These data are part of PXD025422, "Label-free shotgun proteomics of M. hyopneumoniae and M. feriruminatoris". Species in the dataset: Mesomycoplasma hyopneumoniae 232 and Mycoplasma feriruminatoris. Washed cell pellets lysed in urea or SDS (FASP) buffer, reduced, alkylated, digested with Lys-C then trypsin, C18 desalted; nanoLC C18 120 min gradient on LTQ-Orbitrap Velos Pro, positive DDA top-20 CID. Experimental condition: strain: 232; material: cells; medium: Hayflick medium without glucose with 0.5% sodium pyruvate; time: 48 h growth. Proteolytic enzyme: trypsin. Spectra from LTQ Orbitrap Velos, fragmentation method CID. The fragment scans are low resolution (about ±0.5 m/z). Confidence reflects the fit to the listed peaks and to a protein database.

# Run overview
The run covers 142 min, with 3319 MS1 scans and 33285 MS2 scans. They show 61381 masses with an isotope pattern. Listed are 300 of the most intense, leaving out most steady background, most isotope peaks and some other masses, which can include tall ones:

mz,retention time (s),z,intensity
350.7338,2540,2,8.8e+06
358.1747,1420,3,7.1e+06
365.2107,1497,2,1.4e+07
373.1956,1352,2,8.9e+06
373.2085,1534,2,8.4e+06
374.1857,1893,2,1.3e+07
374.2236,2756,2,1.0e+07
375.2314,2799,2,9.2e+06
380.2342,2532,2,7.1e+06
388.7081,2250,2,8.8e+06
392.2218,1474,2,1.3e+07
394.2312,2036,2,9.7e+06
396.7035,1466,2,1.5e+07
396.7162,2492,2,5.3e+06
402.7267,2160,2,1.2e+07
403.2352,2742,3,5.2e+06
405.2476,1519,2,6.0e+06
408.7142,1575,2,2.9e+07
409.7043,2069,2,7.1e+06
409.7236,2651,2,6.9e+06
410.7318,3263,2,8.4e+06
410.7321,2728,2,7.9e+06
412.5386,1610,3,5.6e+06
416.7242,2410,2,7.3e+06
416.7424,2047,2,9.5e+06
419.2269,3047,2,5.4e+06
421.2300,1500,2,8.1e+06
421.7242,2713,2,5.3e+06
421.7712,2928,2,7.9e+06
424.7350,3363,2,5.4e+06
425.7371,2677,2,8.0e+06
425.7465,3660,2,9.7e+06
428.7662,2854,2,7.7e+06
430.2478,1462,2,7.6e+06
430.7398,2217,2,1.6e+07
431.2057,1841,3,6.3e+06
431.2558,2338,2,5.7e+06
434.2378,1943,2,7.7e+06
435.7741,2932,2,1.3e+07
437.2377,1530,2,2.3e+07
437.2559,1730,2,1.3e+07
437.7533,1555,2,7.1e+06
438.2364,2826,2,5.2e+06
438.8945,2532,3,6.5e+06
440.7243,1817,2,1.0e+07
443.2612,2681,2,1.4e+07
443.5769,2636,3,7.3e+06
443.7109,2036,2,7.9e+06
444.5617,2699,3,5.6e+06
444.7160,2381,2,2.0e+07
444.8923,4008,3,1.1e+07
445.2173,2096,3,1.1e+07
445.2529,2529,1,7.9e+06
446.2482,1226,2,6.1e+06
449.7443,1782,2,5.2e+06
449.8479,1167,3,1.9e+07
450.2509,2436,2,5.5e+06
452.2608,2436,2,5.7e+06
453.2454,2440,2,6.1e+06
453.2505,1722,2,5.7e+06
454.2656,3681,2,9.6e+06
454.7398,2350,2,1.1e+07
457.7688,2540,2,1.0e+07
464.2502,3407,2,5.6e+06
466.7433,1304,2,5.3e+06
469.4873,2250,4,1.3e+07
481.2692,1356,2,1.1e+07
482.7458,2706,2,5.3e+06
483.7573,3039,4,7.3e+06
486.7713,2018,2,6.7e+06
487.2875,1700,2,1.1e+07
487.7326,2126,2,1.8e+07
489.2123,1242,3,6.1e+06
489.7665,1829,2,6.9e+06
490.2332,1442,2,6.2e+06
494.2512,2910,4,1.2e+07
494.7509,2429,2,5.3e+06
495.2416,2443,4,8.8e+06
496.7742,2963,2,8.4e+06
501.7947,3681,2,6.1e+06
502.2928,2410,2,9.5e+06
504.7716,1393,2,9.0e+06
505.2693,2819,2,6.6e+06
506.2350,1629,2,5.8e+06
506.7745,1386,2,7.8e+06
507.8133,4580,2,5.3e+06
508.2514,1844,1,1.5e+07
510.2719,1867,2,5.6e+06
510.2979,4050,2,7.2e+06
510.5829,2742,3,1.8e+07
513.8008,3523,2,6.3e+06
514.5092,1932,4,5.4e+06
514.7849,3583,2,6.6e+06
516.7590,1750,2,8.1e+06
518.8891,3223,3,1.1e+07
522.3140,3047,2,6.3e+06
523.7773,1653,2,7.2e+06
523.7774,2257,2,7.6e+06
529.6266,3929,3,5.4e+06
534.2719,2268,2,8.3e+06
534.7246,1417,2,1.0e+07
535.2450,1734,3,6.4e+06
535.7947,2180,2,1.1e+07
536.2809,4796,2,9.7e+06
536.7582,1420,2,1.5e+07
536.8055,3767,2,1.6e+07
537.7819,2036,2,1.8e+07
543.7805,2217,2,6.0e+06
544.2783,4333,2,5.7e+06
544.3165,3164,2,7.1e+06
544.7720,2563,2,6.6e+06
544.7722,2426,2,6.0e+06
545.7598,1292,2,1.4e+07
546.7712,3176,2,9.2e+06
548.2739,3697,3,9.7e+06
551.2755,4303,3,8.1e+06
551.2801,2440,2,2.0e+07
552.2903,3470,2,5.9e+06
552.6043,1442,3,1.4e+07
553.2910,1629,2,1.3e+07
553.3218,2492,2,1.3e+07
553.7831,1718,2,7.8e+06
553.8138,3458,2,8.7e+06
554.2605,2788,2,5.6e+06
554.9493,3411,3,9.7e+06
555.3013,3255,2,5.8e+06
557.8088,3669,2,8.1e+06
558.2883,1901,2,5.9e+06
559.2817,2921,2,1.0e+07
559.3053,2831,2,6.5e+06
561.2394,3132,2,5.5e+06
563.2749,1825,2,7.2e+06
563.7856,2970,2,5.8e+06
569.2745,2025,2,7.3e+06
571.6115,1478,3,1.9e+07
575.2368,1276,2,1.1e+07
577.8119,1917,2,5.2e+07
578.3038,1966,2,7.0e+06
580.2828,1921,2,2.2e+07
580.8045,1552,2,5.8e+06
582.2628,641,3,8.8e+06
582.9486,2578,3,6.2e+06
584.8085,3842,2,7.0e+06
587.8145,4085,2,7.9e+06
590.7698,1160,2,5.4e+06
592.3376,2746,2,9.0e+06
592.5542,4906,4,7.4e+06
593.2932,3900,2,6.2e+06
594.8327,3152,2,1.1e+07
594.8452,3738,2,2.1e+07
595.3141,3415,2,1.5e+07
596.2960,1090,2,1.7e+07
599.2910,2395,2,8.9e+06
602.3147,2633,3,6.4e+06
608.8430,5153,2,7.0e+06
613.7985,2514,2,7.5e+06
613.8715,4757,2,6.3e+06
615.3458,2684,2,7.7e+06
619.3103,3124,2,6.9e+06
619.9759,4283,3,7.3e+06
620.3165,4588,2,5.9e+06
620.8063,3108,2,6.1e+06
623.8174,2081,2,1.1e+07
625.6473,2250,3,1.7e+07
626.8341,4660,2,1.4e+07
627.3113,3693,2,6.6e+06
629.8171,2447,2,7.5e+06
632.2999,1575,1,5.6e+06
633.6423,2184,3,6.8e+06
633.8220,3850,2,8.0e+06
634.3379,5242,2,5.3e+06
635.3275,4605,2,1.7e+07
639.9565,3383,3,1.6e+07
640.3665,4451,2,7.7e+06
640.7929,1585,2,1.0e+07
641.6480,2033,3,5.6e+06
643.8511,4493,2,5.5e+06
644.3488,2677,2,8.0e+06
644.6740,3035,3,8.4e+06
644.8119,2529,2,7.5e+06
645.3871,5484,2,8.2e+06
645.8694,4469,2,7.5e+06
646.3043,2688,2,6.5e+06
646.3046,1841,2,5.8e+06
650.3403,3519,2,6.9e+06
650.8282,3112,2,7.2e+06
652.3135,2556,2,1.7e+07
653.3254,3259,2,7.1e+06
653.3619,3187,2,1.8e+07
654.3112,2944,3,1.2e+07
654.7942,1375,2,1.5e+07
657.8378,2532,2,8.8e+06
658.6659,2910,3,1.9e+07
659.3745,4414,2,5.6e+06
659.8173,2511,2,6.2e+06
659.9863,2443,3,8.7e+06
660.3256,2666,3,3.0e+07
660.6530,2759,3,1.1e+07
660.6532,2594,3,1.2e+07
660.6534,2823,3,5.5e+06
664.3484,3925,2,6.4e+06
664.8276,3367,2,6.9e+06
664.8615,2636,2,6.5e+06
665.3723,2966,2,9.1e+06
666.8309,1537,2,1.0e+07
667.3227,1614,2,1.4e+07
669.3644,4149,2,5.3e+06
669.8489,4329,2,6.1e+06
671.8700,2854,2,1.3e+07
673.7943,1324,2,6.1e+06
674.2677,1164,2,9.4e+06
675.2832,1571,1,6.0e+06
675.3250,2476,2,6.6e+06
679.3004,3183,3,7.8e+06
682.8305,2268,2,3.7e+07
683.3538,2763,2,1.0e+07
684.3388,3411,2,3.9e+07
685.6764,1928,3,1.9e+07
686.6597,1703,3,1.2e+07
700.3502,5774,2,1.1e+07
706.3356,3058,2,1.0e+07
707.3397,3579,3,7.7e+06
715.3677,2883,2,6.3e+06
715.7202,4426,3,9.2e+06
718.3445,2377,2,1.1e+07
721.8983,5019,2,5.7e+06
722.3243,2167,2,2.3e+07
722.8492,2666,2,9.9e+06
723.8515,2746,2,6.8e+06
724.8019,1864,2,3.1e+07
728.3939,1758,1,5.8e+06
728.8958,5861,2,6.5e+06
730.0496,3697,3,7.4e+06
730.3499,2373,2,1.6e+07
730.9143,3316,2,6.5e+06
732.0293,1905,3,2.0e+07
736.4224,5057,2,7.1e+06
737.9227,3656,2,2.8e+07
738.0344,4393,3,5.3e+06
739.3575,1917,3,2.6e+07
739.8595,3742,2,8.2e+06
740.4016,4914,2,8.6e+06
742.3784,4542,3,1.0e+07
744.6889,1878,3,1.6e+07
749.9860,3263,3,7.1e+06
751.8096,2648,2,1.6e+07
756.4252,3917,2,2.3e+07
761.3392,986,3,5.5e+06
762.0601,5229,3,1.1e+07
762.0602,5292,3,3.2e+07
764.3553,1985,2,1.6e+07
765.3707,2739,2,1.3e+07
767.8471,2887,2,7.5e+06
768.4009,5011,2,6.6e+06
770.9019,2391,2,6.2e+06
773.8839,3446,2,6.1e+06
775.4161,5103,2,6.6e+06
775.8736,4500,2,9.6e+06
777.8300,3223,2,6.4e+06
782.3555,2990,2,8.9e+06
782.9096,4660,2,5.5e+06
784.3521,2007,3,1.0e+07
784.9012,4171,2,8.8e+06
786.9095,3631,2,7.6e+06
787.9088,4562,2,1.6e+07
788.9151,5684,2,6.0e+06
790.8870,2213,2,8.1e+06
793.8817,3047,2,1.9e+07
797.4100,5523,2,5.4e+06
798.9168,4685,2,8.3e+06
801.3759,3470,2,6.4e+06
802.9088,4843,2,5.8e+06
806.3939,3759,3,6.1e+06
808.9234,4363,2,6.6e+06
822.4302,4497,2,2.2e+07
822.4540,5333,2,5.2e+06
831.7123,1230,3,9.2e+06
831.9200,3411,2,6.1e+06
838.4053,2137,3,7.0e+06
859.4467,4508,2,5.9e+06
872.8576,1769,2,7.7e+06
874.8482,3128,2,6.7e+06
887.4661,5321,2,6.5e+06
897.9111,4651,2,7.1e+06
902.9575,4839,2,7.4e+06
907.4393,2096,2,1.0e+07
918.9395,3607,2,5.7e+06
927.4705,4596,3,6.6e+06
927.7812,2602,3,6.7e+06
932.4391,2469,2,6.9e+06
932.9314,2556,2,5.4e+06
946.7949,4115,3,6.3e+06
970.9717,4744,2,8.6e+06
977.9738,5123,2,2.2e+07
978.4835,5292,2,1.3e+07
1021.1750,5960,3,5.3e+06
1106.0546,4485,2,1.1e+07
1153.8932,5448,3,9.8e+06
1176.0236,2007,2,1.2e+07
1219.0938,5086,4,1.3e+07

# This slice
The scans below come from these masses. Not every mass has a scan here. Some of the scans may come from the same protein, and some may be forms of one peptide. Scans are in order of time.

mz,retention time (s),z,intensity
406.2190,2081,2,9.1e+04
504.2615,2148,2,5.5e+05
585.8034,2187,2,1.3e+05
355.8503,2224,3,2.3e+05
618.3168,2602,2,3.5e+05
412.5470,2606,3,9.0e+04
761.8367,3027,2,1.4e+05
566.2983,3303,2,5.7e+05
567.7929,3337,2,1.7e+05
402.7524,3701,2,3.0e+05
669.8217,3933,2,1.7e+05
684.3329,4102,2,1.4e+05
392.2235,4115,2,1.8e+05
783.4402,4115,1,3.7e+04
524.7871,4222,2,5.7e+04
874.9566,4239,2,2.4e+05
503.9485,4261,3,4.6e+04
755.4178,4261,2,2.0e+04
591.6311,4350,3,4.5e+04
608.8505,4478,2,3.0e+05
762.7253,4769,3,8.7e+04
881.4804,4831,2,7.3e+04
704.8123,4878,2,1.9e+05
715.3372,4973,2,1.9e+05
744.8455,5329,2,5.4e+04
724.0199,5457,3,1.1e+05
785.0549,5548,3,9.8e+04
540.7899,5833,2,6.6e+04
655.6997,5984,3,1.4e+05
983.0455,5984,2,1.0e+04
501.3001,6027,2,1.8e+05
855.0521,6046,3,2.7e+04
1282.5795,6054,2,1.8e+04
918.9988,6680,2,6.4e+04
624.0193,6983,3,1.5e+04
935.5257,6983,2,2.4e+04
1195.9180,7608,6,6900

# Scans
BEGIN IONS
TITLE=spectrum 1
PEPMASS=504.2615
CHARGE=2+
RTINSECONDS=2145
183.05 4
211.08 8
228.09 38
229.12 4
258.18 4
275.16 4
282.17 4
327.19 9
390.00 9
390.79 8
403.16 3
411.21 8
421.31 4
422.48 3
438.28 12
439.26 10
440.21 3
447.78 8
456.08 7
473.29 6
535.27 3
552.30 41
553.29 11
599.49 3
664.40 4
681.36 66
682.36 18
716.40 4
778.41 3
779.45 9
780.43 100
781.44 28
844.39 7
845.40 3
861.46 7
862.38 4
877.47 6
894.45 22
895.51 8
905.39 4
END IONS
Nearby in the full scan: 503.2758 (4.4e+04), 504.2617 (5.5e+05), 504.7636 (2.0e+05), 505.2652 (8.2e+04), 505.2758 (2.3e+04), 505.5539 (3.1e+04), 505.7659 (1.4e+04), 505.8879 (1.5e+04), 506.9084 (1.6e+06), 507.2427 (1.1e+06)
Putative peptide: INVENYQK
P(correct): 99%
Source protein: AB hydrolase-1 domain-containing protein (mhp126, Q601S5, Mesomycoplasma hyopneumoniae)
Peak assignments: y2 +QK (275.16); y3 +Y (438.28); y4 +N (552.30); y5 +E (681.36); y6 +V (780.43); y7 +N (894.45); y7++ (447.78); b2 +IN (228.09); b3 +V (327.19); b7 (861.46); y2-NH3 (258.18); y3-NH3 (421.31); y4-NH3 (535.27); y5-NH3 (664.40); y7-NH3 (877.47); b2-NH3 (211.08); b6-NH3 (716.40); b7-NH3 (844.39); y5 13C (682.36); y6 13C (781.44); b7-NH3 13C (845.40); b7 13C (862.38); y7 13C (895.51)

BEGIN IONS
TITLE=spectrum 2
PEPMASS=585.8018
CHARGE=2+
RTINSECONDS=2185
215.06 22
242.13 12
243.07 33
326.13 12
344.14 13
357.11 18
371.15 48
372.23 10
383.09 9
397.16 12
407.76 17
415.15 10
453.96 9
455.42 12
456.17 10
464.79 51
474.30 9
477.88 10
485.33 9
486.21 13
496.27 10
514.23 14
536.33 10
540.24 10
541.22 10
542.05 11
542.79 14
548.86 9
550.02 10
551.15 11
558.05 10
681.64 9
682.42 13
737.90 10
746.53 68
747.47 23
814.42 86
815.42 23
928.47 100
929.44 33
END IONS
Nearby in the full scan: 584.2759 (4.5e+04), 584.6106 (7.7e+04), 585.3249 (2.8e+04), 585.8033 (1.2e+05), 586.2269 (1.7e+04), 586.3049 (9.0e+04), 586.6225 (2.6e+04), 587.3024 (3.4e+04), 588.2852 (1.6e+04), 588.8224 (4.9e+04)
Putative peptide: IENPNEVEVK
P(correct): 90%
Source protein: Uncharacterized protein (mhp107, Q601U4, Mesomycoplasma hyopneumoniae)
Peak assignments: y4 (474.30); y7 +PNE (814.42); y7++ (407.76); y8 +N (928.47); y8++ (464.79); b2 +IE (243.07); b3 +N (357.11); b4 +P (453.96); b5-NH3 (551.15); a2 (215.06); y7 13C (815.42); y8 13C (929.44)

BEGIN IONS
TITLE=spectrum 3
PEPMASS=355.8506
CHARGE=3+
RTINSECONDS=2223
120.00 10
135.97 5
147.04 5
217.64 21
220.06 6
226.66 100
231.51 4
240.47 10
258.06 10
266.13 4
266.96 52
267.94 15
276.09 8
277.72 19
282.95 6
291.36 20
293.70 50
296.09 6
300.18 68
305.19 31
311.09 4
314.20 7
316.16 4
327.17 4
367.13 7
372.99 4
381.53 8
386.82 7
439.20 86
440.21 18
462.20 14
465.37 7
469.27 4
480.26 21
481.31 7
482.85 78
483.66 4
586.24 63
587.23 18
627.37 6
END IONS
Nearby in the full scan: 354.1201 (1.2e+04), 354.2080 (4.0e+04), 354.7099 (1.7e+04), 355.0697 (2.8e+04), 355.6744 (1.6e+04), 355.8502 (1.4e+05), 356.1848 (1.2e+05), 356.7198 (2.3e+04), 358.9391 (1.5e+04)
Putative peptide: TGHAIFYEK
P(correct): 99%
Source protein: AB hydrolase-1 domain-containing protein (mhp126, Q601S5, Mesomycoplasma hyopneumoniae)
Peak assignments: y1 +K (147.04); y2 +E (276.09); y3 +Y (439.20); y3++ (220.06); y4 +F (586.24); y4++ (293.70); y8++ (482.85); b3 +TGH (296.09); b4 +A (367.13); b5 +I (480.26); b5++ (240.47); b6 +F (627.37); b6++ (314.20); y2-H2O (258.06); b5-H2O (462.20); b6-H2O++ (305.19); imm(F) (120.00); imm(Y) (135.97); y3 13C (440.21); b5 13C (481.31); y4 13C (587.23)

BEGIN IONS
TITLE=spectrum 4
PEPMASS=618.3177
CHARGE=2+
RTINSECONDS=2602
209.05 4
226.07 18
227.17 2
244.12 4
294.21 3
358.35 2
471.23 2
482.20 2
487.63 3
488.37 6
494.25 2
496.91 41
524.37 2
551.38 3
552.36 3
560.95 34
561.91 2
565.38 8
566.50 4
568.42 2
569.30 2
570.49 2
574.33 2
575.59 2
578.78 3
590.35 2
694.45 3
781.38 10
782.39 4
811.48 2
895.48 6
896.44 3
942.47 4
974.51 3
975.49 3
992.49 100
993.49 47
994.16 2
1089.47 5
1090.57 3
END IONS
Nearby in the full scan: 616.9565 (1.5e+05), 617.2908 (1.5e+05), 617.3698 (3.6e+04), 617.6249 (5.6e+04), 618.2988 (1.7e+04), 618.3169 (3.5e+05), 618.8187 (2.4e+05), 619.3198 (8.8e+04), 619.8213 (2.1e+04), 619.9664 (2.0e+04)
Putative peptide: DKPNSEASLFK
P(correct): 99%
Source protein: AB hydrolase-1 domain-containing protein (mhp126, Q601S5, Mesomycoplasma hyopneumoniae)
Peak assignments: y2 +FK (294.21); y4 +SL (494.25); y5 +A (565.38); y6 +E (694.45); y7 +S (781.38); y8 +N (895.48); y9 +P (992.49); y9++ (496.91); y10++ +K (560.95); b2 +DK (244.12); b9 (942.47); b10 +F (1089.47); y9-H2O (974.51); y9-NH3 (975.49); b2-H2O (226.07); y7 13C (782.39); y8 13C (896.44); y9 13C (993.49); b10 13C (1090.57)

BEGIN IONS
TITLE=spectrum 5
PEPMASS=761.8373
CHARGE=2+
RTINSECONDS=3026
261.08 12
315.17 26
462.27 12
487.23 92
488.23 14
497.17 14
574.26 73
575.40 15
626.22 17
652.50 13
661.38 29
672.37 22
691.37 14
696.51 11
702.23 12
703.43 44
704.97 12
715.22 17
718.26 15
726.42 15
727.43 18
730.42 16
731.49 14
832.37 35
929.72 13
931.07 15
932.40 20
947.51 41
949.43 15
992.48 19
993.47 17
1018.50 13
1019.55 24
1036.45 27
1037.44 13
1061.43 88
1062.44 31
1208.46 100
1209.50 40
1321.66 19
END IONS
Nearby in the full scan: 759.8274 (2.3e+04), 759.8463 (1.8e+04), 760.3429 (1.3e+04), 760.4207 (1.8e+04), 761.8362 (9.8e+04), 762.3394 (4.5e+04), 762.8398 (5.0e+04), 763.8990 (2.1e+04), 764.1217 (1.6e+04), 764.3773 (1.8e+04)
Putative peptide: NSLFNDEESPENK
P(correct): 99%
Source protein: Uncharacterized protein (mhp107, Q601U4, Mesomycoplasma hyopneumoniae)
Peak assignments: y2 +NK (261.08); y4 +PE (487.23); y5 +S (574.26); y6 +E (703.43); y7 +E (832.37); y8 +D (947.51); y9 +N (1061.43); y10 +F (1208.46); y11 +L (1321.66); y11++ (661.38); y12++ +S (704.97); b3 +NSL (315.17); b4 +F (462.27); b6 +ND (691.37); b8 +EE (949.43); b9 +S (1036.45); y11-H2O++ (652.50); b8-NH3 (932.40); b9-H2O (1018.50); y4 13C (488.23); y5 13C (575.40); b9 13C (1037.44); y9 13C (1062.44); y10 13C (1209.50)

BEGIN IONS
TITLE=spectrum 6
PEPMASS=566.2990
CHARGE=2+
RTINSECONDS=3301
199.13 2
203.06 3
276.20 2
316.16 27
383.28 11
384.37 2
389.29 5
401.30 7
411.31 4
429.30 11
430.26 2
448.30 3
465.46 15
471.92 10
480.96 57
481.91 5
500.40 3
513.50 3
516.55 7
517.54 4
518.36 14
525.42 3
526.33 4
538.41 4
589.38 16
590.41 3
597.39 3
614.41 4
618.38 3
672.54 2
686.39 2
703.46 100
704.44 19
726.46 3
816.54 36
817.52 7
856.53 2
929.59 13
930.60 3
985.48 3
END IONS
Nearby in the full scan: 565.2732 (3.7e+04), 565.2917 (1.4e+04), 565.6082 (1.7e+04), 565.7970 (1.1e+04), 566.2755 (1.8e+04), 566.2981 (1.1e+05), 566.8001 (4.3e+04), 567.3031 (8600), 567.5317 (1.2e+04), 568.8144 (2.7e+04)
Putative peptide: SDLINAEIEK
P(correct): 99%
Source protein: AB hydrolase-1 domain-containing protein (mhp126, Q601S5, Mesomycoplasma hyopneumoniae)
Peak assignments: y2 +EK (276.20); y3 +I (389.29); y4 +E (518.36); y5 +A (589.38); y6 +N (703.46); y7 +I (816.54); y8 +L (929.59); y8++ (465.46); b2 +SD (203.06); b3 +L (316.16); b4 +I (429.30); b6 +NA (614.41); b8 +EI (856.53); b9 +E (985.48); y4-H2O (500.40); y6-NH3 (686.39); b4-H2O (411.31); b5-H2O (525.42); b5-NH3 (526.33); b6-NH3 (597.39); b7-NH3 (726.46); a4 (401.30); b4 13C (430.26); y5 13C (590.41); y6 13C (704.44); y7 13C (817.52); y8 13C (930.60)

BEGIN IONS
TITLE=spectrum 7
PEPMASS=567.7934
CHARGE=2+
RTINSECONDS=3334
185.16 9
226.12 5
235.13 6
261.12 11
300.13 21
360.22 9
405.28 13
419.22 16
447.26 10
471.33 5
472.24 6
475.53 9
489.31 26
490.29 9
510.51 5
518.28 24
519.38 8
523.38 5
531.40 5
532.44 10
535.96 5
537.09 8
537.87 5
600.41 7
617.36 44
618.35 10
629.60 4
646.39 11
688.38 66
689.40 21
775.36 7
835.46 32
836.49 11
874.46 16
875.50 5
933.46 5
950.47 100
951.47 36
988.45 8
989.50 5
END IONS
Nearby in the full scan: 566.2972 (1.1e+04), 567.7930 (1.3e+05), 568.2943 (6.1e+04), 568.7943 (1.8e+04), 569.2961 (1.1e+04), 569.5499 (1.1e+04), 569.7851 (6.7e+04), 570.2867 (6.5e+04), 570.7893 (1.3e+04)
Putative peptide: AIDFAQEVNK
P(correct): 99%
Source protein: Uncharacterized protein (mhp107, Q601U4, Mesomycoplasma hyopneumoniae)
Peak assignments: y2 +NK (261.12); y3 +V (360.22); y4 +E (489.31); y5 +Q (617.36); y6 +A (688.38); y7 +F (835.46); y8 +D (950.47); y9++ +I (532.44); b2 +AI (185.16); b3 +D (300.13); b4 +F (447.26); b5 +A (518.28); b6 +Q (646.39); b7 +E (775.36); b8 +V (874.46); b9 +N (988.45); y4-H2O (471.33); y4-NH3 (472.24); y5-NH3 (600.41); y8-NH3 (933.46); y9-H2O++ (523.38); a4 (419.22); y4 13C (490.29); b5 13C (519.38); y5 13C (618.35); y6 13C (689.40); y7 13C (836.49); b8 13C (875.50); y8 13C (951.47); b9 13C (989.50)

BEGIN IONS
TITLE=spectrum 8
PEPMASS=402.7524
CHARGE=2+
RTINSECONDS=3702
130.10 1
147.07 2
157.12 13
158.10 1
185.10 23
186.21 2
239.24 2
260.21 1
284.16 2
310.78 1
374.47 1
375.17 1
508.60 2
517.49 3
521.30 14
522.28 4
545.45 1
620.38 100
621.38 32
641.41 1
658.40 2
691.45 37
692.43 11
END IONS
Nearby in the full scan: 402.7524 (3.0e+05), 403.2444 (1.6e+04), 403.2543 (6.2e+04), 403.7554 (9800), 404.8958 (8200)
Putative peptide: IAVNFIK
P(correct): 99%
Source protein: AB hydrolase-1 domain-containing protein (mhp126, Q601S5, Mesomycoplasma hyopneumoniae)
Peak assignments: y1 +K (147.07); y2 +I (260.21); y4 +NF (521.30); y5 +V (620.38); y6 +A (691.45); b2 +IA (185.10); b6 (658.40); a2 (157.12); y4 13C (522.28); y5 13C (621.38); y6 13C (692.43)

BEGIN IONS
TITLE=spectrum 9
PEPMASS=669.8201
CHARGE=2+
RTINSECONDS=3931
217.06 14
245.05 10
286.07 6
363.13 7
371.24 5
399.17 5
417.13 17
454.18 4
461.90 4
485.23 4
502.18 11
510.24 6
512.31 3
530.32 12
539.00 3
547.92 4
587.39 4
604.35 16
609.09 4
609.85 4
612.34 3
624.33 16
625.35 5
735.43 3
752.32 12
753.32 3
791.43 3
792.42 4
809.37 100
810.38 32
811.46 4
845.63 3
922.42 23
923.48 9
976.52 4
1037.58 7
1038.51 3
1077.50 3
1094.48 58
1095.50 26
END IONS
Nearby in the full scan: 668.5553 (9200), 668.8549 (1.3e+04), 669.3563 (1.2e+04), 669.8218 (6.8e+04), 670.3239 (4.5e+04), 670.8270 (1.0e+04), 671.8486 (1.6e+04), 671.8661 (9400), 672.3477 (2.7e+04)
Putative peptide: MLGDIGQNFSEK
P(correct): 99%
Source protein: Uncharacterized protein (mhp107, Q601U4, Mesomycoplasma hyopneumoniae)
Peak assignments: y3 +SEK (363.13); y4 +F (510.24); y5 +N (624.33); y6 +Q (752.32); y7 +G (809.37); y8 +I (922.42); y8++ (461.90); y9 +D (1037.58); y10 +G (1094.48); y10++ (547.92); y11++ +L (604.35); b2 +ML (245.05); b4 +GD (417.13); b5 +I (530.32); b6 +G (587.39); b9 +QNF (976.52); y7-H2O (791.43); y7-NH3 (792.42); y10-NH3 (1077.50); b4-H2O (399.17); b5-H2O (512.31); a2 (217.06); a5 (502.18); y5 13C (625.35); y6 13C (753.32); y7 13C (810.38); y8 13C (923.48); y9 13C (1038.51); y10 13C (1095.50)

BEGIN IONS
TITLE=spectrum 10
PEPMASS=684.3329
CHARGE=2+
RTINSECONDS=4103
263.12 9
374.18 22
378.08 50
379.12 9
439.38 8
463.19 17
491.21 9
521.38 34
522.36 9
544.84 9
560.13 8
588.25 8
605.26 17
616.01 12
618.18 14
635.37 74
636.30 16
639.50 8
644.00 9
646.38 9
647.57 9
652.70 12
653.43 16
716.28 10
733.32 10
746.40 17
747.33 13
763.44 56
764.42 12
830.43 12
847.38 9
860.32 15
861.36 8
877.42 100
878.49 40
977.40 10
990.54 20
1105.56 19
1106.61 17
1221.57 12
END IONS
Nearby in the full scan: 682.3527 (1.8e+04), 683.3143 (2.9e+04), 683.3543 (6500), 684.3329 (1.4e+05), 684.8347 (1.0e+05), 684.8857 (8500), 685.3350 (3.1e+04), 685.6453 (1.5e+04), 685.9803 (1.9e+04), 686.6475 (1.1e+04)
Putative peptide: FDDLNQNFNLK
P(correct): 99%
Source protein: Uncharacterized protein (mhp107, Q601U4, Mesomycoplasma hyopneumoniae)
Peak assignments: y3 +NLK (374.18); y4 +F (521.38); y5 +N (635.37); y6 +Q (763.44); y7 +N (877.42); y7++ (439.38); y8 +L (990.54); y9 +D (1105.56); b2 +FD (263.12); b3 +D (378.08); b4 +L (491.21); b5 +N (605.26); b6 +Q (733.32); b7 +N (847.38); b10 +FNL (1221.57); y6-NH3 (746.40); b5-NH3 (588.25); b6-NH3 (716.28); b7-NH3 (830.43); b8-NH3 (977.40); a4 (463.19); b3 13C (379.12); y4 13C (522.36); y5 13C (636.30); y6 13C (764.42); y7 13C (878.49); y9 13C (1106.61)

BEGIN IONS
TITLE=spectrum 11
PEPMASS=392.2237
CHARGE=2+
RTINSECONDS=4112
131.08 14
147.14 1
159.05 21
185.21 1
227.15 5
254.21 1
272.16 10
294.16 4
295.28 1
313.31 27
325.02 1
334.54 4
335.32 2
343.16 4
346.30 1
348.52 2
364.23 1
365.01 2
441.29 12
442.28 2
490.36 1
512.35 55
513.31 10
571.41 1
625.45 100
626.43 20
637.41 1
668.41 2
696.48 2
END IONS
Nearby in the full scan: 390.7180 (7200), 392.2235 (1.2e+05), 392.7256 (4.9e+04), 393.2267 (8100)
Putative peptide: SAIAFFK
P(correct): 99%
Source protein: AB hydrolase-1 domain-containing protein (mhp126, Q601S5, Mesomycoplasma hyopneumoniae)
Peak assignments: y1 +K (147.14); y2 +F (294.16); y3 +F (441.29); y4 +A (512.35); y5 +I (625.45); y5++ (313.31); y6 +A (696.48); b2 +SA (159.05); b3 +I (272.16); b4 +A (343.16); b5 +F (490.36); b6 +F (637.41); a2 (131.08); y3 13C (442.28); y4 13C (513.31); y5 13C (626.43)

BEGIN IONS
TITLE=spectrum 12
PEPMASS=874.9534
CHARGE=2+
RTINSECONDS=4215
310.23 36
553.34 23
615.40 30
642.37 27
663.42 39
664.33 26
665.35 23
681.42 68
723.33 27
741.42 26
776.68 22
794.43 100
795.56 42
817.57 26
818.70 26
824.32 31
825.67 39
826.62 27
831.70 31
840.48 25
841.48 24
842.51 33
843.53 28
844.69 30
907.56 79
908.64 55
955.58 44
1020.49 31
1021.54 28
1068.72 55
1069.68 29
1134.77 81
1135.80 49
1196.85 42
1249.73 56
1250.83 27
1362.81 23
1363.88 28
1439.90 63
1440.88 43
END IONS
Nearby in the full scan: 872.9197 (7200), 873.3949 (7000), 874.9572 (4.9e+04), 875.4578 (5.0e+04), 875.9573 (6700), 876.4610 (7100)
Putative peptide: KEEIDNLLLQQDYK
P(correct): 99%
Source protein: Uncharacterized protein (mhp107, Q601U4, Mesomycoplasma hyopneumoniae)
Peak assignments: y2 +YK (310.23); y4 +QD (553.34); y5 +Q (681.42); y6 +L (794.43); y7 +L (907.56); y8 +L (1020.49); y9 +N (1134.77); y10 +D (1249.73); y11 +I (1362.81); b5 (615.40); b7 +NL (842.51); b8 +L (955.58); b9 +L (1068.72); b10 +Q (1196.85); b12 +QD (1439.90); y6 13C (795.56); y7 13C (908.64); b9 13C (1069.68); y9 13C (1135.80); y10 13C (1250.83); b12 13C (1440.88)

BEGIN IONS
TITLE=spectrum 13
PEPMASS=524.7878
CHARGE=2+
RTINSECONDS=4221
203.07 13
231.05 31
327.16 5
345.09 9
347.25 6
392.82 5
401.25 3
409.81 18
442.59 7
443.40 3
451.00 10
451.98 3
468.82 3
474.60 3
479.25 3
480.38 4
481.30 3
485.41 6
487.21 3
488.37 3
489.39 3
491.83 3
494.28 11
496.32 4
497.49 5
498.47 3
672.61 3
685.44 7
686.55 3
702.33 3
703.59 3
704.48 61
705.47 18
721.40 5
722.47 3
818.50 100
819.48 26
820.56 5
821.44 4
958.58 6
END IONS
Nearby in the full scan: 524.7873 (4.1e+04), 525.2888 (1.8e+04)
Putative peptide: TENPIFSLK
P(correct): 99%
Source protein: Uncharacterized protein (mhp107, Q601U4, Mesomycoplasma hyopneumoniae)
Peak assignments: y3 +SLK (347.25); y4 +F (494.28); y6 +PI (704.48); y7 +N (818.50); y7++ (409.81); b2 +TE (231.05); b3 +N (345.09); b6 +PIF (702.33); b3-H2O (327.16); b6-NH3 (685.44); a2 (203.07); y6 13C (705.47); y7 13C (819.48)

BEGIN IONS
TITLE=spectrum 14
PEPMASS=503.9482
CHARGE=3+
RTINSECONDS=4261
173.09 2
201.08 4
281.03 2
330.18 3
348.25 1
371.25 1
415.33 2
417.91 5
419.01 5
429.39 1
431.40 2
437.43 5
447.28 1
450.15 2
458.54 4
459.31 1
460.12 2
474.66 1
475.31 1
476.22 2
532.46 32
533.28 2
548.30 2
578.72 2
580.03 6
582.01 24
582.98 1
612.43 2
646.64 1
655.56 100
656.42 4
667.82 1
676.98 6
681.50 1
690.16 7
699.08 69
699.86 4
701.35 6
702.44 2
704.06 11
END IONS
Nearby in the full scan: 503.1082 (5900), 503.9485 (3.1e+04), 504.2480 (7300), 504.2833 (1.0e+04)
Putative peptide: ISFVSFKPEQISK
P(correct): 99%
Source protein: Uncharacterized protein (mhp107, Q601U4, Mesomycoplasma hyopneumoniae)
Peak assignments: y6 (701.35); y9++ +SFK (532.46); y10++ +V (582.01); y11++ +F (655.56); y11+++ (437.43); y12++ +S (699.08); b2 +IS (201.08); y6 13C (702.44)

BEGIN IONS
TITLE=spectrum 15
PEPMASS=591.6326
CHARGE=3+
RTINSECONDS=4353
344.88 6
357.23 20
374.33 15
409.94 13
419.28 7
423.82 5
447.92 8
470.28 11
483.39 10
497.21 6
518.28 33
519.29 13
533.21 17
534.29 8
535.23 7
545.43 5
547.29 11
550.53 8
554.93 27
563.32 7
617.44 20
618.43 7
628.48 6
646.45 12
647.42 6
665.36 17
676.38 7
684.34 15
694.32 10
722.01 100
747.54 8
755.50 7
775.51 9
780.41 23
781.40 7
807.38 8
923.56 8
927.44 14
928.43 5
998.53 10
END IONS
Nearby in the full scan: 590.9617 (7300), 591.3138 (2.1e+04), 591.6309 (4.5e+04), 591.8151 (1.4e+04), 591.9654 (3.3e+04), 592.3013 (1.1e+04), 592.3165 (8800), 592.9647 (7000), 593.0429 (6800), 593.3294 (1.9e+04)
Putative peptide: RKYDIVAFDFPGC(cam)GK
P(correct): 99%
Source protein: AB hydrolase-1 domain-containing protein (mhp126, Q601S5, Mesomycoplasma hyopneumoniae)
Peak assignments: y5 (518.28); y6 +F (665.36); y7 +D (780.41); y8 +F (927.44); y9 +A (998.53); b4 (563.32); b5 +I (676.38); b6 +V (775.51); b7++ +A (423.82); b9++ +FD (554.93); b10++ +F (628.48); a6 (747.54); y5 13C (519.29); y7 13C (781.40); y8 13C (928.43)

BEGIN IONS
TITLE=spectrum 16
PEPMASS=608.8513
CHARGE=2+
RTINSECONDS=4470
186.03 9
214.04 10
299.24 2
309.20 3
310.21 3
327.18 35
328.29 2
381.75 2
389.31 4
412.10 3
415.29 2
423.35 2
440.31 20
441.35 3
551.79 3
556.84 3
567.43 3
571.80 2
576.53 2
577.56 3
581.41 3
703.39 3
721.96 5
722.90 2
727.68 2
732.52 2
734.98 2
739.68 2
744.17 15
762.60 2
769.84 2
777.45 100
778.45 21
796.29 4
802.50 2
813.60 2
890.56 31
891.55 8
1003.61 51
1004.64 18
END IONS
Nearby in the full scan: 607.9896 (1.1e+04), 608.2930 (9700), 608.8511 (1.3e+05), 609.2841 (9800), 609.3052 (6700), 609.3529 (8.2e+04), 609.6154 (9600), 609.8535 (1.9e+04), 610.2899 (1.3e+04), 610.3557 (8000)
Putative peptide: NVLLPLYEQK
P(correct): 99%
Source protein: AB hydrolase-1 domain-containing protein (mhp126, Q601S5, Mesomycoplasma hyopneumoniae)
Peak assignments: y4 (567.43); y6 +PL (777.45); y6++ (389.31); y7 +L (890.56); y8 +L (1003.61); y9++ +V (551.79); b2 +NV (214.04); b3 +L (327.18); b4 +L (440.31); b7 +PLY (813.60); b3-H2O (309.20); b4-NH3 (423.35); a2 (186.03); a3 (299.24); b4 13C (441.35); y6 13C (778.45); y7 13C (891.55); y8 13C (1004.64)

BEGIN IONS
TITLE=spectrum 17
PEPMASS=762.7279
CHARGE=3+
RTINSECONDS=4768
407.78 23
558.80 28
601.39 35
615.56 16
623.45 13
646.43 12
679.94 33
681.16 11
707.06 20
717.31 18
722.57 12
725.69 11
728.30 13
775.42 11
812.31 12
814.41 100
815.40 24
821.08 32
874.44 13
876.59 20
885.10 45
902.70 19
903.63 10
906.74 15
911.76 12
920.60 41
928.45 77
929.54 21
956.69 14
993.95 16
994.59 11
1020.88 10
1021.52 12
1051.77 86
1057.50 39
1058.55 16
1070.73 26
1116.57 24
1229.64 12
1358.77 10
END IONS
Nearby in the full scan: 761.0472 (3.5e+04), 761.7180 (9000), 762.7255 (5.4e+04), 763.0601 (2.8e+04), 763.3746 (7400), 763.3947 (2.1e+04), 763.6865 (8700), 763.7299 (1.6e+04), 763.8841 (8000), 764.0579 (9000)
Relative to scan 2, this peptide measures about 1115.57 Da heavier. Shared peaks include scan 2's y7, y7++ and y8. Shifted by that mass: scan 2's b2 to 1358.77 (b12 here).
Putative peptide: AIDFAQEVNKIENPNEVEVK
P(correct): 99%
Source protein: Uncharacterized protein (mhp107, Q601U4, Mesomycoplasma hyopneumoniae)
Peak assignments: y6 (717.31); y7 +P (814.41); y7++ (407.78); y8 +N (928.45); y9 +E (1057.50); y12++ +NKI (707.06); y14++ +EV (821.08); y15++ +Q (885.10); y16++ +A (920.60); y17++ +F (993.95); y18++ +D (1051.77); b6 (646.43); b7 +E (775.42); b8 +V (874.44); b10 +NK (1116.57); b10++ (558.80); b11 +I (1229.64); b11++ (615.56); b12 +E (1358.77); b12++ (679.94); b16++ (906.74); b17++ +V (956.69); b18++ +E (1020.88); b19++ +V (1070.73); y7 13C (815.40); y8 13C (929.54); y9 13C (1058.55)

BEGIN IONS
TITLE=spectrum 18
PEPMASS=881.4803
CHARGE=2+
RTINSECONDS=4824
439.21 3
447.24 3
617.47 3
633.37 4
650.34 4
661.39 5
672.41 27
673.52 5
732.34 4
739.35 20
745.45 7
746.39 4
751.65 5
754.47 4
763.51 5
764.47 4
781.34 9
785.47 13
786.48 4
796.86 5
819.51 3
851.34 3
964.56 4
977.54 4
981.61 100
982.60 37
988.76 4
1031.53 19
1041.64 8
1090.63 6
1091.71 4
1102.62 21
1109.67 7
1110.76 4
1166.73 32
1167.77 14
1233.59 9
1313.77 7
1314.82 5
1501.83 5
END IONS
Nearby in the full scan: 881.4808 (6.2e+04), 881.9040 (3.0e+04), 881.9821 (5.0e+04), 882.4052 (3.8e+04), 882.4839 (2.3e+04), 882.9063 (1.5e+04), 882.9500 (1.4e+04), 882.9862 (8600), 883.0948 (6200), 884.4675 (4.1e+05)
Putative peptide: FISTFGQPVISNNPLK
P(correct): 90%
Source protein: Uncharacterized protein (mhp107, Q601U4, Mesomycoplasma hyopneumoniae)
Peak assignments: y6 (672.41); y7 +I (785.47); y9 +PV (981.61); y10 +Q (1109.67); y11 +G (1166.73); y12 +F (1313.77); y14 +ST (1501.83); y14++ (751.65); b7 (781.34); b9 +PV (977.54); b10 +I (1090.63); y9-NH3 (964.56); b7-H2O (763.51); y6 13C (673.52); y7 13C (786.48); y9 13C (982.60); y10 13C (1110.76); y11 13C (1167.77); y12 13C (1314.82)

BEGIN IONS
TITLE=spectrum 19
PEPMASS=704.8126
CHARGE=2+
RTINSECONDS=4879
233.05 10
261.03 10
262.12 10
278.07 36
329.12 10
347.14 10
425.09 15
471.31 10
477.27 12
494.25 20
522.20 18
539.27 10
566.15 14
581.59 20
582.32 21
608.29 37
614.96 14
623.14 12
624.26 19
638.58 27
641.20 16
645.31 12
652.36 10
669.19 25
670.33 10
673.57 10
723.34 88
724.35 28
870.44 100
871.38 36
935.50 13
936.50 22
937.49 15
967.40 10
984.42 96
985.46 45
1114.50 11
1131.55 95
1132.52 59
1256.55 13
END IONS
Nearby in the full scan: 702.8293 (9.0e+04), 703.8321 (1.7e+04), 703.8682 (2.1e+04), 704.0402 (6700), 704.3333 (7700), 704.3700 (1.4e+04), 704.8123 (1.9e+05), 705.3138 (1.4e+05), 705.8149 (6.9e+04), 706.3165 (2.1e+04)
Putative peptide: YNFNFDNFEAK
P(correct): 99%
Source protein: Uncharacterized protein (mhp107, Q601U4, Mesomycoplasma hyopneumoniae)
Peak assignments: y3 +EAK (347.14); y4 +F (494.25); y5 +N (608.29); y6 +D (723.34); y7 +F (870.44); y8 +N (984.42); y9 +F (1131.55); b2 +YN (278.07); b3 +F (425.09); b4 +N (539.27); y3-H2O (329.12); y4-NH3 (477.27); y8-NH3 (967.40); y9-NH3 (1114.50); b2-NH3 (261.03); b4-NH3 (522.20); b5-NH3 (669.19); b5-NH3 13C (670.33); y6 13C (724.35); y7 13C (871.38); y8 13C (985.46); y9 13C (1132.52)

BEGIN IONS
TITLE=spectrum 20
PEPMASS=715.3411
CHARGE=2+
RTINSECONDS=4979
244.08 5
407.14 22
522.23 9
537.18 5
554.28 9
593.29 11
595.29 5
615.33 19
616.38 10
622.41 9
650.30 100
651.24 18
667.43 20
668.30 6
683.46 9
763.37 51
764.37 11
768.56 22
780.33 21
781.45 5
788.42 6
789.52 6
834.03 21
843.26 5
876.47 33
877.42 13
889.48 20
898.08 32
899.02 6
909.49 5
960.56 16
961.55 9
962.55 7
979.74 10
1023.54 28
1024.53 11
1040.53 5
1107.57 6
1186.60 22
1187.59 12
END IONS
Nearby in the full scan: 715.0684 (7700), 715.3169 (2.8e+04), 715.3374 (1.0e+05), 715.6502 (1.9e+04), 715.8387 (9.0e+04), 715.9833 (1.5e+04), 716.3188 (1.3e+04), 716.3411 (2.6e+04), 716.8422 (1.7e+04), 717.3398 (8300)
Putative peptide: NEYFLIGAEMDK
P(correct): 90%
Source protein: AB hydrolase-1 domain-containing protein (mhp126, Q601S5, Mesomycoplasma hyopneumoniae)
Peak assignments: y4 (522.23); y5 +A (593.29); y6 +G (650.30); y7 +I (763.37); y8 +L (876.47); y9 +F (1023.54); y10 +Y (1186.60); b2 +NE (244.08); b3 +Y (407.14); b4 +F (554.28); b5 +L (667.43); b6 +I (780.33); b4-NH3 (537.18); y6 13C (651.24); b5 13C (668.30); y7 13C (764.37); b6 13C (781.45); y8 13C (877.42); y9 13C (1024.53); y10 13C (1187.59)

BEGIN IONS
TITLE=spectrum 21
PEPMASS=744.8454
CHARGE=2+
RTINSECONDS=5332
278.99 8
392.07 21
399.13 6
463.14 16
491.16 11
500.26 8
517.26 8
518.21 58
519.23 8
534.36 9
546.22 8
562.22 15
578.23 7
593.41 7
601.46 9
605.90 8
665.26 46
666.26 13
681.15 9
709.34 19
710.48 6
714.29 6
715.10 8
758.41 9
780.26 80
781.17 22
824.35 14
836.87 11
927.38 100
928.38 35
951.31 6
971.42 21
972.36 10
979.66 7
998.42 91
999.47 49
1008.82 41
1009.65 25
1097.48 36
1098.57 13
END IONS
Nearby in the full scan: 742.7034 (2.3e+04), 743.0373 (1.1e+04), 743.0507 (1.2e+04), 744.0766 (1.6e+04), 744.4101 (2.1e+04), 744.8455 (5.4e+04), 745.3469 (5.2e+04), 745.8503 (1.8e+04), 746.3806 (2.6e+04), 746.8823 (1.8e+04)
Compared with scan 15, the neutral mass is about 284.20 Da lighter. Shared peaks include that scan's y5, y6, y7, y8 and y9. Shifted by that mass: scan 15's b4 to 278.99 (b2 here), b5 to 392.07 (b3 here), b6 to 491.16 (b4 here).
Putative peptide: YDIVAFDFPGC(cam)GK
P(correct): 99%
Source protein: AB hydrolase-1 domain-containing protein (mhp126, Q601S5, Mesomycoplasma hyopneumoniae)
Peak assignments: y5 (518.21); y6 +F (665.26); y7 +D (780.26); y8 +F (927.38); y9 +A (998.42); y10 +V (1097.48); y11++ +I (605.90); b2 +YD (278.99); b3 +I (392.07); b4 +V (491.16); b5 +A (562.22); b6 +F (709.34); b7 +D (824.35); b8 +F (971.42); a4 (463.14); a5 (534.36); y5 13C (519.23); y6 13C (666.26); b6 13C (710.48); y7 13C (781.17); y8 13C (928.38); b8 13C (972.36); y9 13C (999.47); y10 13C (1098.57)

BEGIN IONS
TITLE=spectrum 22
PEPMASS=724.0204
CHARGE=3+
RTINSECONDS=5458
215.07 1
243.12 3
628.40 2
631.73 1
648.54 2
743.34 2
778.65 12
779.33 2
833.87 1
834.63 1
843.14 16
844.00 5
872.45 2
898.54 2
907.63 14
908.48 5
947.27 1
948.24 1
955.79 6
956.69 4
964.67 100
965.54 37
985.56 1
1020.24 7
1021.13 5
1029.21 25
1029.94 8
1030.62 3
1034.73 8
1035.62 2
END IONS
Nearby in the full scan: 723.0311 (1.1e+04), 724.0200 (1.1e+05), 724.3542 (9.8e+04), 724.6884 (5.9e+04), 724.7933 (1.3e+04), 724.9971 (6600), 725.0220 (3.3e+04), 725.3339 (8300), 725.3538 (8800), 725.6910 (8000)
Putative peptide: IENEEIFYFLEDNNRPK
P(correct): 99%
Source protein: AB hydrolase-1 domain-containing protein (mhp126, Q601S5, Mesomycoplasma hyopneumoniae)
Peak assignments: y8 (985.56); y10++ +YF (648.54); y12++ +IF (778.65); y13++ +E (843.14); y14++ +E (907.63); y15++ +N (964.67); y16++ +E (1029.21); b2 +IE (243.12)

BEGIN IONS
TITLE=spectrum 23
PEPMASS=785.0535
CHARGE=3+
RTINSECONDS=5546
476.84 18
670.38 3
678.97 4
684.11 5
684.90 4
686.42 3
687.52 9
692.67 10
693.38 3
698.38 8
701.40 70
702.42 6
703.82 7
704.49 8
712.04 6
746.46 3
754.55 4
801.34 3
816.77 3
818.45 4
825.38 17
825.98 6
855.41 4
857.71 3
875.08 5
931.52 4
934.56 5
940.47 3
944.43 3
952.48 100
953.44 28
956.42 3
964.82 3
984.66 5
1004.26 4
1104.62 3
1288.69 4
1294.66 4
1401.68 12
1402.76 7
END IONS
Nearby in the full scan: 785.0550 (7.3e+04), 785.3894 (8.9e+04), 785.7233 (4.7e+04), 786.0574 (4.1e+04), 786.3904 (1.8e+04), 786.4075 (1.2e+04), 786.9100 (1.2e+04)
Putative peptide: TNNQFVNLQDNIPTMYLEAK
P(correct): 90%
Source protein: Uncharacterized protein (mhp107, Q601U4, Mesomycoplasma hyopneumoniae)
Peak assignments: y6 (754.55); y7 +T (855.41); y8 +P (952.48); y8++ (476.84); y11 +DNI (1294.66); y12++ +Q (712.04); y14++ +NL (825.38); y15++ +V (875.08); b6 (704.49); b7 +N (818.45); b8 +L (931.52); b11 +QDN (1288.69); b12 +I (1401.68); b12++ (701.40); y8-H2O (934.56); b6-H2O (686.42); b6-NH3 (687.52); b7-NH3 (801.34); b12-H2O++ (692.67); y8 13C (953.44); b12 13C (1402.76)

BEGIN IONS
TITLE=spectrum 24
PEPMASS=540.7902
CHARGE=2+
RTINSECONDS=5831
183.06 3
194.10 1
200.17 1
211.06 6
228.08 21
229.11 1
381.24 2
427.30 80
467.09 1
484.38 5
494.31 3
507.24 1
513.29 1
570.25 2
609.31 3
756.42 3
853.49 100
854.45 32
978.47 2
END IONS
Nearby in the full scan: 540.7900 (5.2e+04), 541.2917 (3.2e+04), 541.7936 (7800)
Putative peptide: LNPFDIFSK
P(correct): 99%
Source protein: Uncharacterized protein (mhp107, Q601U4, Mesomycoplasma hyopneumoniae)
Peak assignments: y3 +FSK (381.24); y4 +I (494.31); y5 +D (609.31); y6 +F (756.42); y7 +P (853.49); y7++ (427.30); y8++ +N (484.38); b2 +LN (228.08); b2-NH3 (211.06); b5-NH3 (570.25); a2 (200.17); y7 13C (854.45)

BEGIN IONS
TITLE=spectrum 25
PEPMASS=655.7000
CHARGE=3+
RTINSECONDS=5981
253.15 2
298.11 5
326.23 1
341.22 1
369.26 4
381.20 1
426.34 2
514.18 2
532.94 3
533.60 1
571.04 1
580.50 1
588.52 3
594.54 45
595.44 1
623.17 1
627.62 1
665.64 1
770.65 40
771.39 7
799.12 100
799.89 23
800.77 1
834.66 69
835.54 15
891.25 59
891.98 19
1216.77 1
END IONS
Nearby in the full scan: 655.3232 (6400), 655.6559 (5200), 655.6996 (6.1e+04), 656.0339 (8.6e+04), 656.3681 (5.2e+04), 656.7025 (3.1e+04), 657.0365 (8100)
Putative peptide: AILAGPLNPFIFDSSFKK
P(correct): 90%
Source protein: AB hydrolase-1 domain-containing protein (mhp126, Q601S5, Mesomycoplasma hyopneumoniae)
Peak assignments: y13++ (770.65); y14++ +G (799.12); y14+++ (532.94); y15++ +A (834.66); y16++ +L (891.25); y16+++ (594.54); b3 +AIL (298.11); b4 +A (369.26); y16-H2O+++ (588.52)

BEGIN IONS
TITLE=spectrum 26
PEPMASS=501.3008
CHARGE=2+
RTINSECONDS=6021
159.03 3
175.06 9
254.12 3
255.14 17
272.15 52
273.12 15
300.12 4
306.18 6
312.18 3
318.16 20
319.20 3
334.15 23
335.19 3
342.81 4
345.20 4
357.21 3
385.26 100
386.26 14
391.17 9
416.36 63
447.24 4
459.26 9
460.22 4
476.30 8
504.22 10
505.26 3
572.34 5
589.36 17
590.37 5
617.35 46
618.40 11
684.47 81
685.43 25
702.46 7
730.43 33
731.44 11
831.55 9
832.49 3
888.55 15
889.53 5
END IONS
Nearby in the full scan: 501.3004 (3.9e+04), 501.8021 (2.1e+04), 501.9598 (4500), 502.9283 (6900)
Putative peptide: LGFWLLPR
P(correct): 99%
Source protein: AB hydrolase-1 domain-containing protein (mhp126, Q601S5, Mesomycoplasma hyopneumoniae)
Peak assignments: y1 +R (175.06); y2 +P (272.15); y3 +L (385.26); y5 +WL (684.47); y5++ (342.81); y6 +F (831.55); y6++ (416.36); y7 +G (888.55); b3 +LGF (318.16); b4 +W (504.22); b5 +L (617.35); b6 +L (730.43); y2-H2O (254.12); y2-NH3 (255.14); b3-H2O (300.12); a4 (476.30); a5 (589.36); a6 (702.46); imm(W) (159.03); y3 13C (386.26); b4 13C (505.26); b5 13C (618.40); y5 13C (685.43); b6 13C (731.44); y6 13C (832.49); y7 13C (889.53)

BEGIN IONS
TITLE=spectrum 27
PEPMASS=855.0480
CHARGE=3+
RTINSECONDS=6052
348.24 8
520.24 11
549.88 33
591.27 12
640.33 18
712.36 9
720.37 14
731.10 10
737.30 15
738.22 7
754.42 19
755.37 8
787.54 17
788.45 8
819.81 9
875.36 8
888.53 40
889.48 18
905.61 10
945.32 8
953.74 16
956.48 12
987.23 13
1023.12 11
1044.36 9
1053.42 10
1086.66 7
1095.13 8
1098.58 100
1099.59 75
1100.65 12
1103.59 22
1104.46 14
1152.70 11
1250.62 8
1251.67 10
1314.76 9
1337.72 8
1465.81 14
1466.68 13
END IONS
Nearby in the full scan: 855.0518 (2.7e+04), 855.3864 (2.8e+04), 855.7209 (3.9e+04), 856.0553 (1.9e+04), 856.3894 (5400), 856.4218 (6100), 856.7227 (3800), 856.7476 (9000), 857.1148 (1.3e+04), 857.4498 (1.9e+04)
Putative peptide: NNQYAYSDFFSQPITFYESNK
P(correct): 90%
Source protein: Uncharacterized protein (mhp107, Q601U4, Mesomycoplasma hyopneumoniae)
Peak assignments: y3 +SNK (348.24); y5 +YE (640.33); y6 +F (787.54); y7 +T (888.53); y9 +PI (1098.58); y9++ (549.88); y12++ +FSQ (731.10); y15++ +SDF (905.61); y16++ +Y (987.23); b4 (520.24); b5 +A (591.27); b6 +Y (754.42); b8 +SD (956.48); b9 +F (1103.59); b10 +F (1250.62); b11 +S (1337.72); b12 +Q (1465.81); b17++ (1044.36); y18-H2O++ (1095.13); b6-NH3 (737.30); b9-NH3 (1086.66); b16-H2O++ (953.74); b6-NH3 13C (738.22); b6 13C (755.37); y6 13C (788.45); y7 13C (889.48); y9 13C (1099.59); b9 13C (1104.46); b12 13C (1466.68)

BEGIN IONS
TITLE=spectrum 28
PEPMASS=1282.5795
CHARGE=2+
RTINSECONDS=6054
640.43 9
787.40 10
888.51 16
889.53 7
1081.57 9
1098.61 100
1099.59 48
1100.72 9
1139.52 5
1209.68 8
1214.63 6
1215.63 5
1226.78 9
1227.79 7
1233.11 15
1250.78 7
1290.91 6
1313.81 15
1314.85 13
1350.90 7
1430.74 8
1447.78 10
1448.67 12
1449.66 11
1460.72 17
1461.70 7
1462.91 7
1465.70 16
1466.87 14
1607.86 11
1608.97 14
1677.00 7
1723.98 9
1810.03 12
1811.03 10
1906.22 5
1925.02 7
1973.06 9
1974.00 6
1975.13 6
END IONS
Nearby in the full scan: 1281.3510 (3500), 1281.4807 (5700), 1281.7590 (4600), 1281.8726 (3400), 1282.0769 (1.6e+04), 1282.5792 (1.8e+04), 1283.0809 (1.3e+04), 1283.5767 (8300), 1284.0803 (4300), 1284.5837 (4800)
Putative peptide: NNQYAYSDFFSQPITFYESNK as its M+1 isotope
P(correct): 98%
Source protein: Uncharacterized protein (mhp107, Q601U4, Mesomycoplasma hyopneumoniae)
Peak assignments: y5 (640.43); y6 +F (787.40); y7 +T (888.51); y9 +PI (1098.61); y10 +Q (1226.78); y11 +S (1313.81); y12 +F (1460.72); y13 +F (1607.86); y15 +SD (1810.03); y16 +Y (1973.06); b10 (1250.78); b12 +SQ (1465.70); y9-NH3 (1081.57); y10-NH3 (1209.68); b12-H2O (1447.78); b12-NH3 (1448.67); y7 13C (889.53); y9 13C (1099.59); y10 13C (1227.79); y11 13C (1314.85); b12-NH3 13C (1449.66); y12 13C (1461.70); b12 13C (1466.87); y13 13C (1608.97); y15 13C (1811.03); y16 13C (1974.00)

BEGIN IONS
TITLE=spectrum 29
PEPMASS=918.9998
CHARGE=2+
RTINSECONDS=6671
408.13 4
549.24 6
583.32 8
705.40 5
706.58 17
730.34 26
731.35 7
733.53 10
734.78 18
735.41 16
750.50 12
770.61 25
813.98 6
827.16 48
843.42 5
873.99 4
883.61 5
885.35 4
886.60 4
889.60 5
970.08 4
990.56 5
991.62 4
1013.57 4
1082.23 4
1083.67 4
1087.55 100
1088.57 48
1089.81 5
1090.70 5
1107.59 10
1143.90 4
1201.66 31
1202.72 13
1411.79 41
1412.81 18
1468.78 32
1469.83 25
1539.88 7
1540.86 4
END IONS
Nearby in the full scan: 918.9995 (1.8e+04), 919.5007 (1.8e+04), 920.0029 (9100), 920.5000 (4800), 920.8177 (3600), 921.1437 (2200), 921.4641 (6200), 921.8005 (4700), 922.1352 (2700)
Against scan 25, this peptide measures about 128.09 Da lighter. Moved by the same mass, divided by the ion's charge: that scan's y13++ to 706.58 (y12++ here), y14++ to 734.78 (y13++ here), y15++ to 770.61 (y14++ here), y16++ to 827.16 (y15++ here).
Putative peptide: AILAGPLNPFIFDSSFK
P(correct): 99%
Source protein: AB hydrolase-1 domain-containing protein (mhp126, Q601S5, Mesomycoplasma hyopneumoniae)
Peak assignments: y5 (583.32); y6 +F (730.34); y7 +I (843.42); y8 +F (990.56); y9 +P (1087.55); y10 +N (1201.66); y12 +PL (1411.79); y12++ (706.58); y13 +G (1468.78); y13++ (734.78); y14 +A (1539.88); y14++ (770.61); y15++ +L (827.16); y16++ +I (883.61); b8 (750.50); b11 +PFI (1107.59); b8-NH3 (733.53); y6 13C (731.35); y8 13C (991.62); y9 13C (1088.57); y10 13C (1202.72); y12 13C (1412.81); y13 13C (1469.83); y14 13C (1540.86)

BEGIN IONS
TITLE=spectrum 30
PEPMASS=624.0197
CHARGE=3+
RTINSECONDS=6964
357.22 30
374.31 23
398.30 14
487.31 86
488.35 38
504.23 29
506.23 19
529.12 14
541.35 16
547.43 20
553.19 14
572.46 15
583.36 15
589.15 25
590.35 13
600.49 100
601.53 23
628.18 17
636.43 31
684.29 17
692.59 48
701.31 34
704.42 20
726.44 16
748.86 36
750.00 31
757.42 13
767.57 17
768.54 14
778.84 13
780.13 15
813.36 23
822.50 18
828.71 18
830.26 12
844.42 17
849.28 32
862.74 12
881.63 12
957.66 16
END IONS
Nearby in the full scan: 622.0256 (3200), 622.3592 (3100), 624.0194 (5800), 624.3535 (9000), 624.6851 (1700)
Putative peptide: INEIFPELSNLILQAR
P(correct): 90%
Source protein: Uncharacterized protein (mhp107, Q601U4, Mesomycoplasma hyopneumoniae)
Peak assignments: y3 +QAR (374.31); y4 +L (487.31); y5 +I (600.49); y12++ (701.31); y13++ +I (757.42); b3 +INE (357.22); b12++ (692.59); b13++ +L (748.86); y5-NH3 (583.36); y5 13C (601.53)

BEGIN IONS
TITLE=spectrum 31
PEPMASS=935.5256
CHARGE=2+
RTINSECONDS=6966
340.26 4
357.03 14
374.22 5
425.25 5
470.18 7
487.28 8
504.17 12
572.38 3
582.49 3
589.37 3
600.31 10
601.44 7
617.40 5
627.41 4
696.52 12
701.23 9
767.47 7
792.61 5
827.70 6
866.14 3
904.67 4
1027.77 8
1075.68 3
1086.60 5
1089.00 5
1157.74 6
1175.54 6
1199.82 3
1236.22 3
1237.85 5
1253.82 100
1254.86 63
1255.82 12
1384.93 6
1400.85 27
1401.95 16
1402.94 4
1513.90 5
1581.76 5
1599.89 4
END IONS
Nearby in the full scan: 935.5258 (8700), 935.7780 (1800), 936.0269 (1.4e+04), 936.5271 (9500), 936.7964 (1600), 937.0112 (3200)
The same neutral mass as scan 30, at another charge and at about the same time. Shared peaks include that scan's b3, y3, y4 and y12++.
Putative peptide: INEIFPELSNLILQAR
P(correct): 99%
Source protein: Uncharacterized protein (mhp107, Q601U4, Mesomycoplasma hyopneumoniae)
Peak assignments: y3 +QAR (374.22); y4 +L (487.28); y7 +NLI (827.70); y9 +LS (1027.77); y11 +PE (1253.82); y11++ (627.41); y12 +F (1400.85); y12++ (701.23); y13 +I (1513.90); b3 +INE (357.03); b5 +IF (617.40); b10 (1157.74); y5-H2O (582.49); b3-NH3 (340.26); a5 (589.37); b5-NH3 or y5 (600.31); b6-H2O or y6-NH3 (696.52); y11 13C (1254.86); y12 13C (1401.95)

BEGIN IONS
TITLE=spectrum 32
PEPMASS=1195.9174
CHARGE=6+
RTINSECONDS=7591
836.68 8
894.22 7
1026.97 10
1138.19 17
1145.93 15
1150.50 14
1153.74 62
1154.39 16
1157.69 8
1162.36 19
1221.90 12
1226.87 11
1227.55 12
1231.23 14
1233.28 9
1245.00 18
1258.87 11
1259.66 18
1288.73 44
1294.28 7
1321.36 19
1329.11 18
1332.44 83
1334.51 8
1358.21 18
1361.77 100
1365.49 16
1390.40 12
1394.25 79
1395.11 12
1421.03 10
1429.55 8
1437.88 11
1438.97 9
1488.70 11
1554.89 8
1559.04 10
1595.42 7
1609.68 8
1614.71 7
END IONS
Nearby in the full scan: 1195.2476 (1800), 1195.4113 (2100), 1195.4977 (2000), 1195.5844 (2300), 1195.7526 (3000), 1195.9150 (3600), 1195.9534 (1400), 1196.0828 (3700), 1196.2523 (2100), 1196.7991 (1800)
Putative peptide: no confident match

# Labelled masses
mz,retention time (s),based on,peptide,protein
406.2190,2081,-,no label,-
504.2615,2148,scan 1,INVENYQK,mhp126
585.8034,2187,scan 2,IENPNEVEVK,mhp107
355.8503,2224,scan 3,TGHAIFYEK,mhp126
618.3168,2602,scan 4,DKPNSEASLFK,mhp126
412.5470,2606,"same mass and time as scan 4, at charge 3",DKPNSEASLFK,mhp126
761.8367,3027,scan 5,NSLFNDEESPENK,mhp107
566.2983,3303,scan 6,SDLINAEIEK,mhp126
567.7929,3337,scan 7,AIDFAQEVNK,mhp107
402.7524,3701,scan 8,IAVNFIK,mhp126
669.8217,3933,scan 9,MLGDIGQNFSEK,mhp107
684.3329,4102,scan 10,FDDLNQNFNLK,mhp107
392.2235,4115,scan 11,SAIAFFK,mhp126
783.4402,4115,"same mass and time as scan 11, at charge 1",SAIAFFK,mhp126
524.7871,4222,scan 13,TENPIFSLK,mhp107
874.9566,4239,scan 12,KEEIDNLLLQQDYK,mhp107
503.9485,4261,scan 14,ISFVSFKPEQISK,mhp107
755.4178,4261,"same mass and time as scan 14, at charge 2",ISFVSFKPEQISK,mhp107
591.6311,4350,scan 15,RKYDIVAFDFPGC(cam)GK,mhp126
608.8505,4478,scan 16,NVLLPLYEQK,mhp126
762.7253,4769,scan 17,AIDFAQEVNKIENPNEVEVK,mhp107
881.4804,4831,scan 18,FISTFGQPVISNNPLK,mhp107
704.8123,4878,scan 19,YNFNFDNFEAK,mhp107
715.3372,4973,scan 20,NEYFLIGAEMDK,mhp126
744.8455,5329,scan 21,YDIVAFDFPGC(cam)GK,mhp126
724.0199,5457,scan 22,IENEEIFYFLEDNNRPK,mhp126
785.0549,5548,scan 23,TNNQFVNLQDNIPTMYLEAK,mhp107
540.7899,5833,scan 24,LNPFDIFSK,mhp107
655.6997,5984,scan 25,AILAGPLNPFIFDSSFKK,mhp126
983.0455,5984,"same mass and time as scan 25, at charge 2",AILAGPLNPFIFDSSFKK,mhp126
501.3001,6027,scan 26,LGFWLLPR,mhp126
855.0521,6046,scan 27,NNQYAYSDFFSQPITFYESNK,mhp107
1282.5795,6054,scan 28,NNQYAYSDFFSQPITFYESNK as its M+1 isotope,mhp107
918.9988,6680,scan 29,AILAGPLNPFIFDSSFK,mhp126
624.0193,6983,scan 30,INEIFPELSNLILQAR,mhp107
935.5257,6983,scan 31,INEIFPELSNLILQAR,mhp107
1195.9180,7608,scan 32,no label,-

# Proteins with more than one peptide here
- Scans 1, 3, 4, 6, 8, 11, 15, 16, 20, 21, 22, 25, 26 and 29: 14 peptides of AB hydrolase-1 domain-containing protein (mhp126, Q601S5, Mesomycoplasma hyopneumoniae). These scans cover residues 9-25, 48-62, 69-83, 114-131, 136-143, 159-176, 201-222 and 246-264 of its 266 residues.
- Scans 2, 5, 7, 9, 10, 12, 13, 14, 17, 18, 19, 23, 24, 27, 28, 30 and 31: 15 peptides of Uncharacterized protein (mhp107, Q601U4, Mesomycoplasma hyopneumoniae). These scans cover residues 57-69, 129-139, 148-168, 214-249, 259-267, 273-292, 300-311, 357-365, 487-529 and 541-551 of its 1032 residues.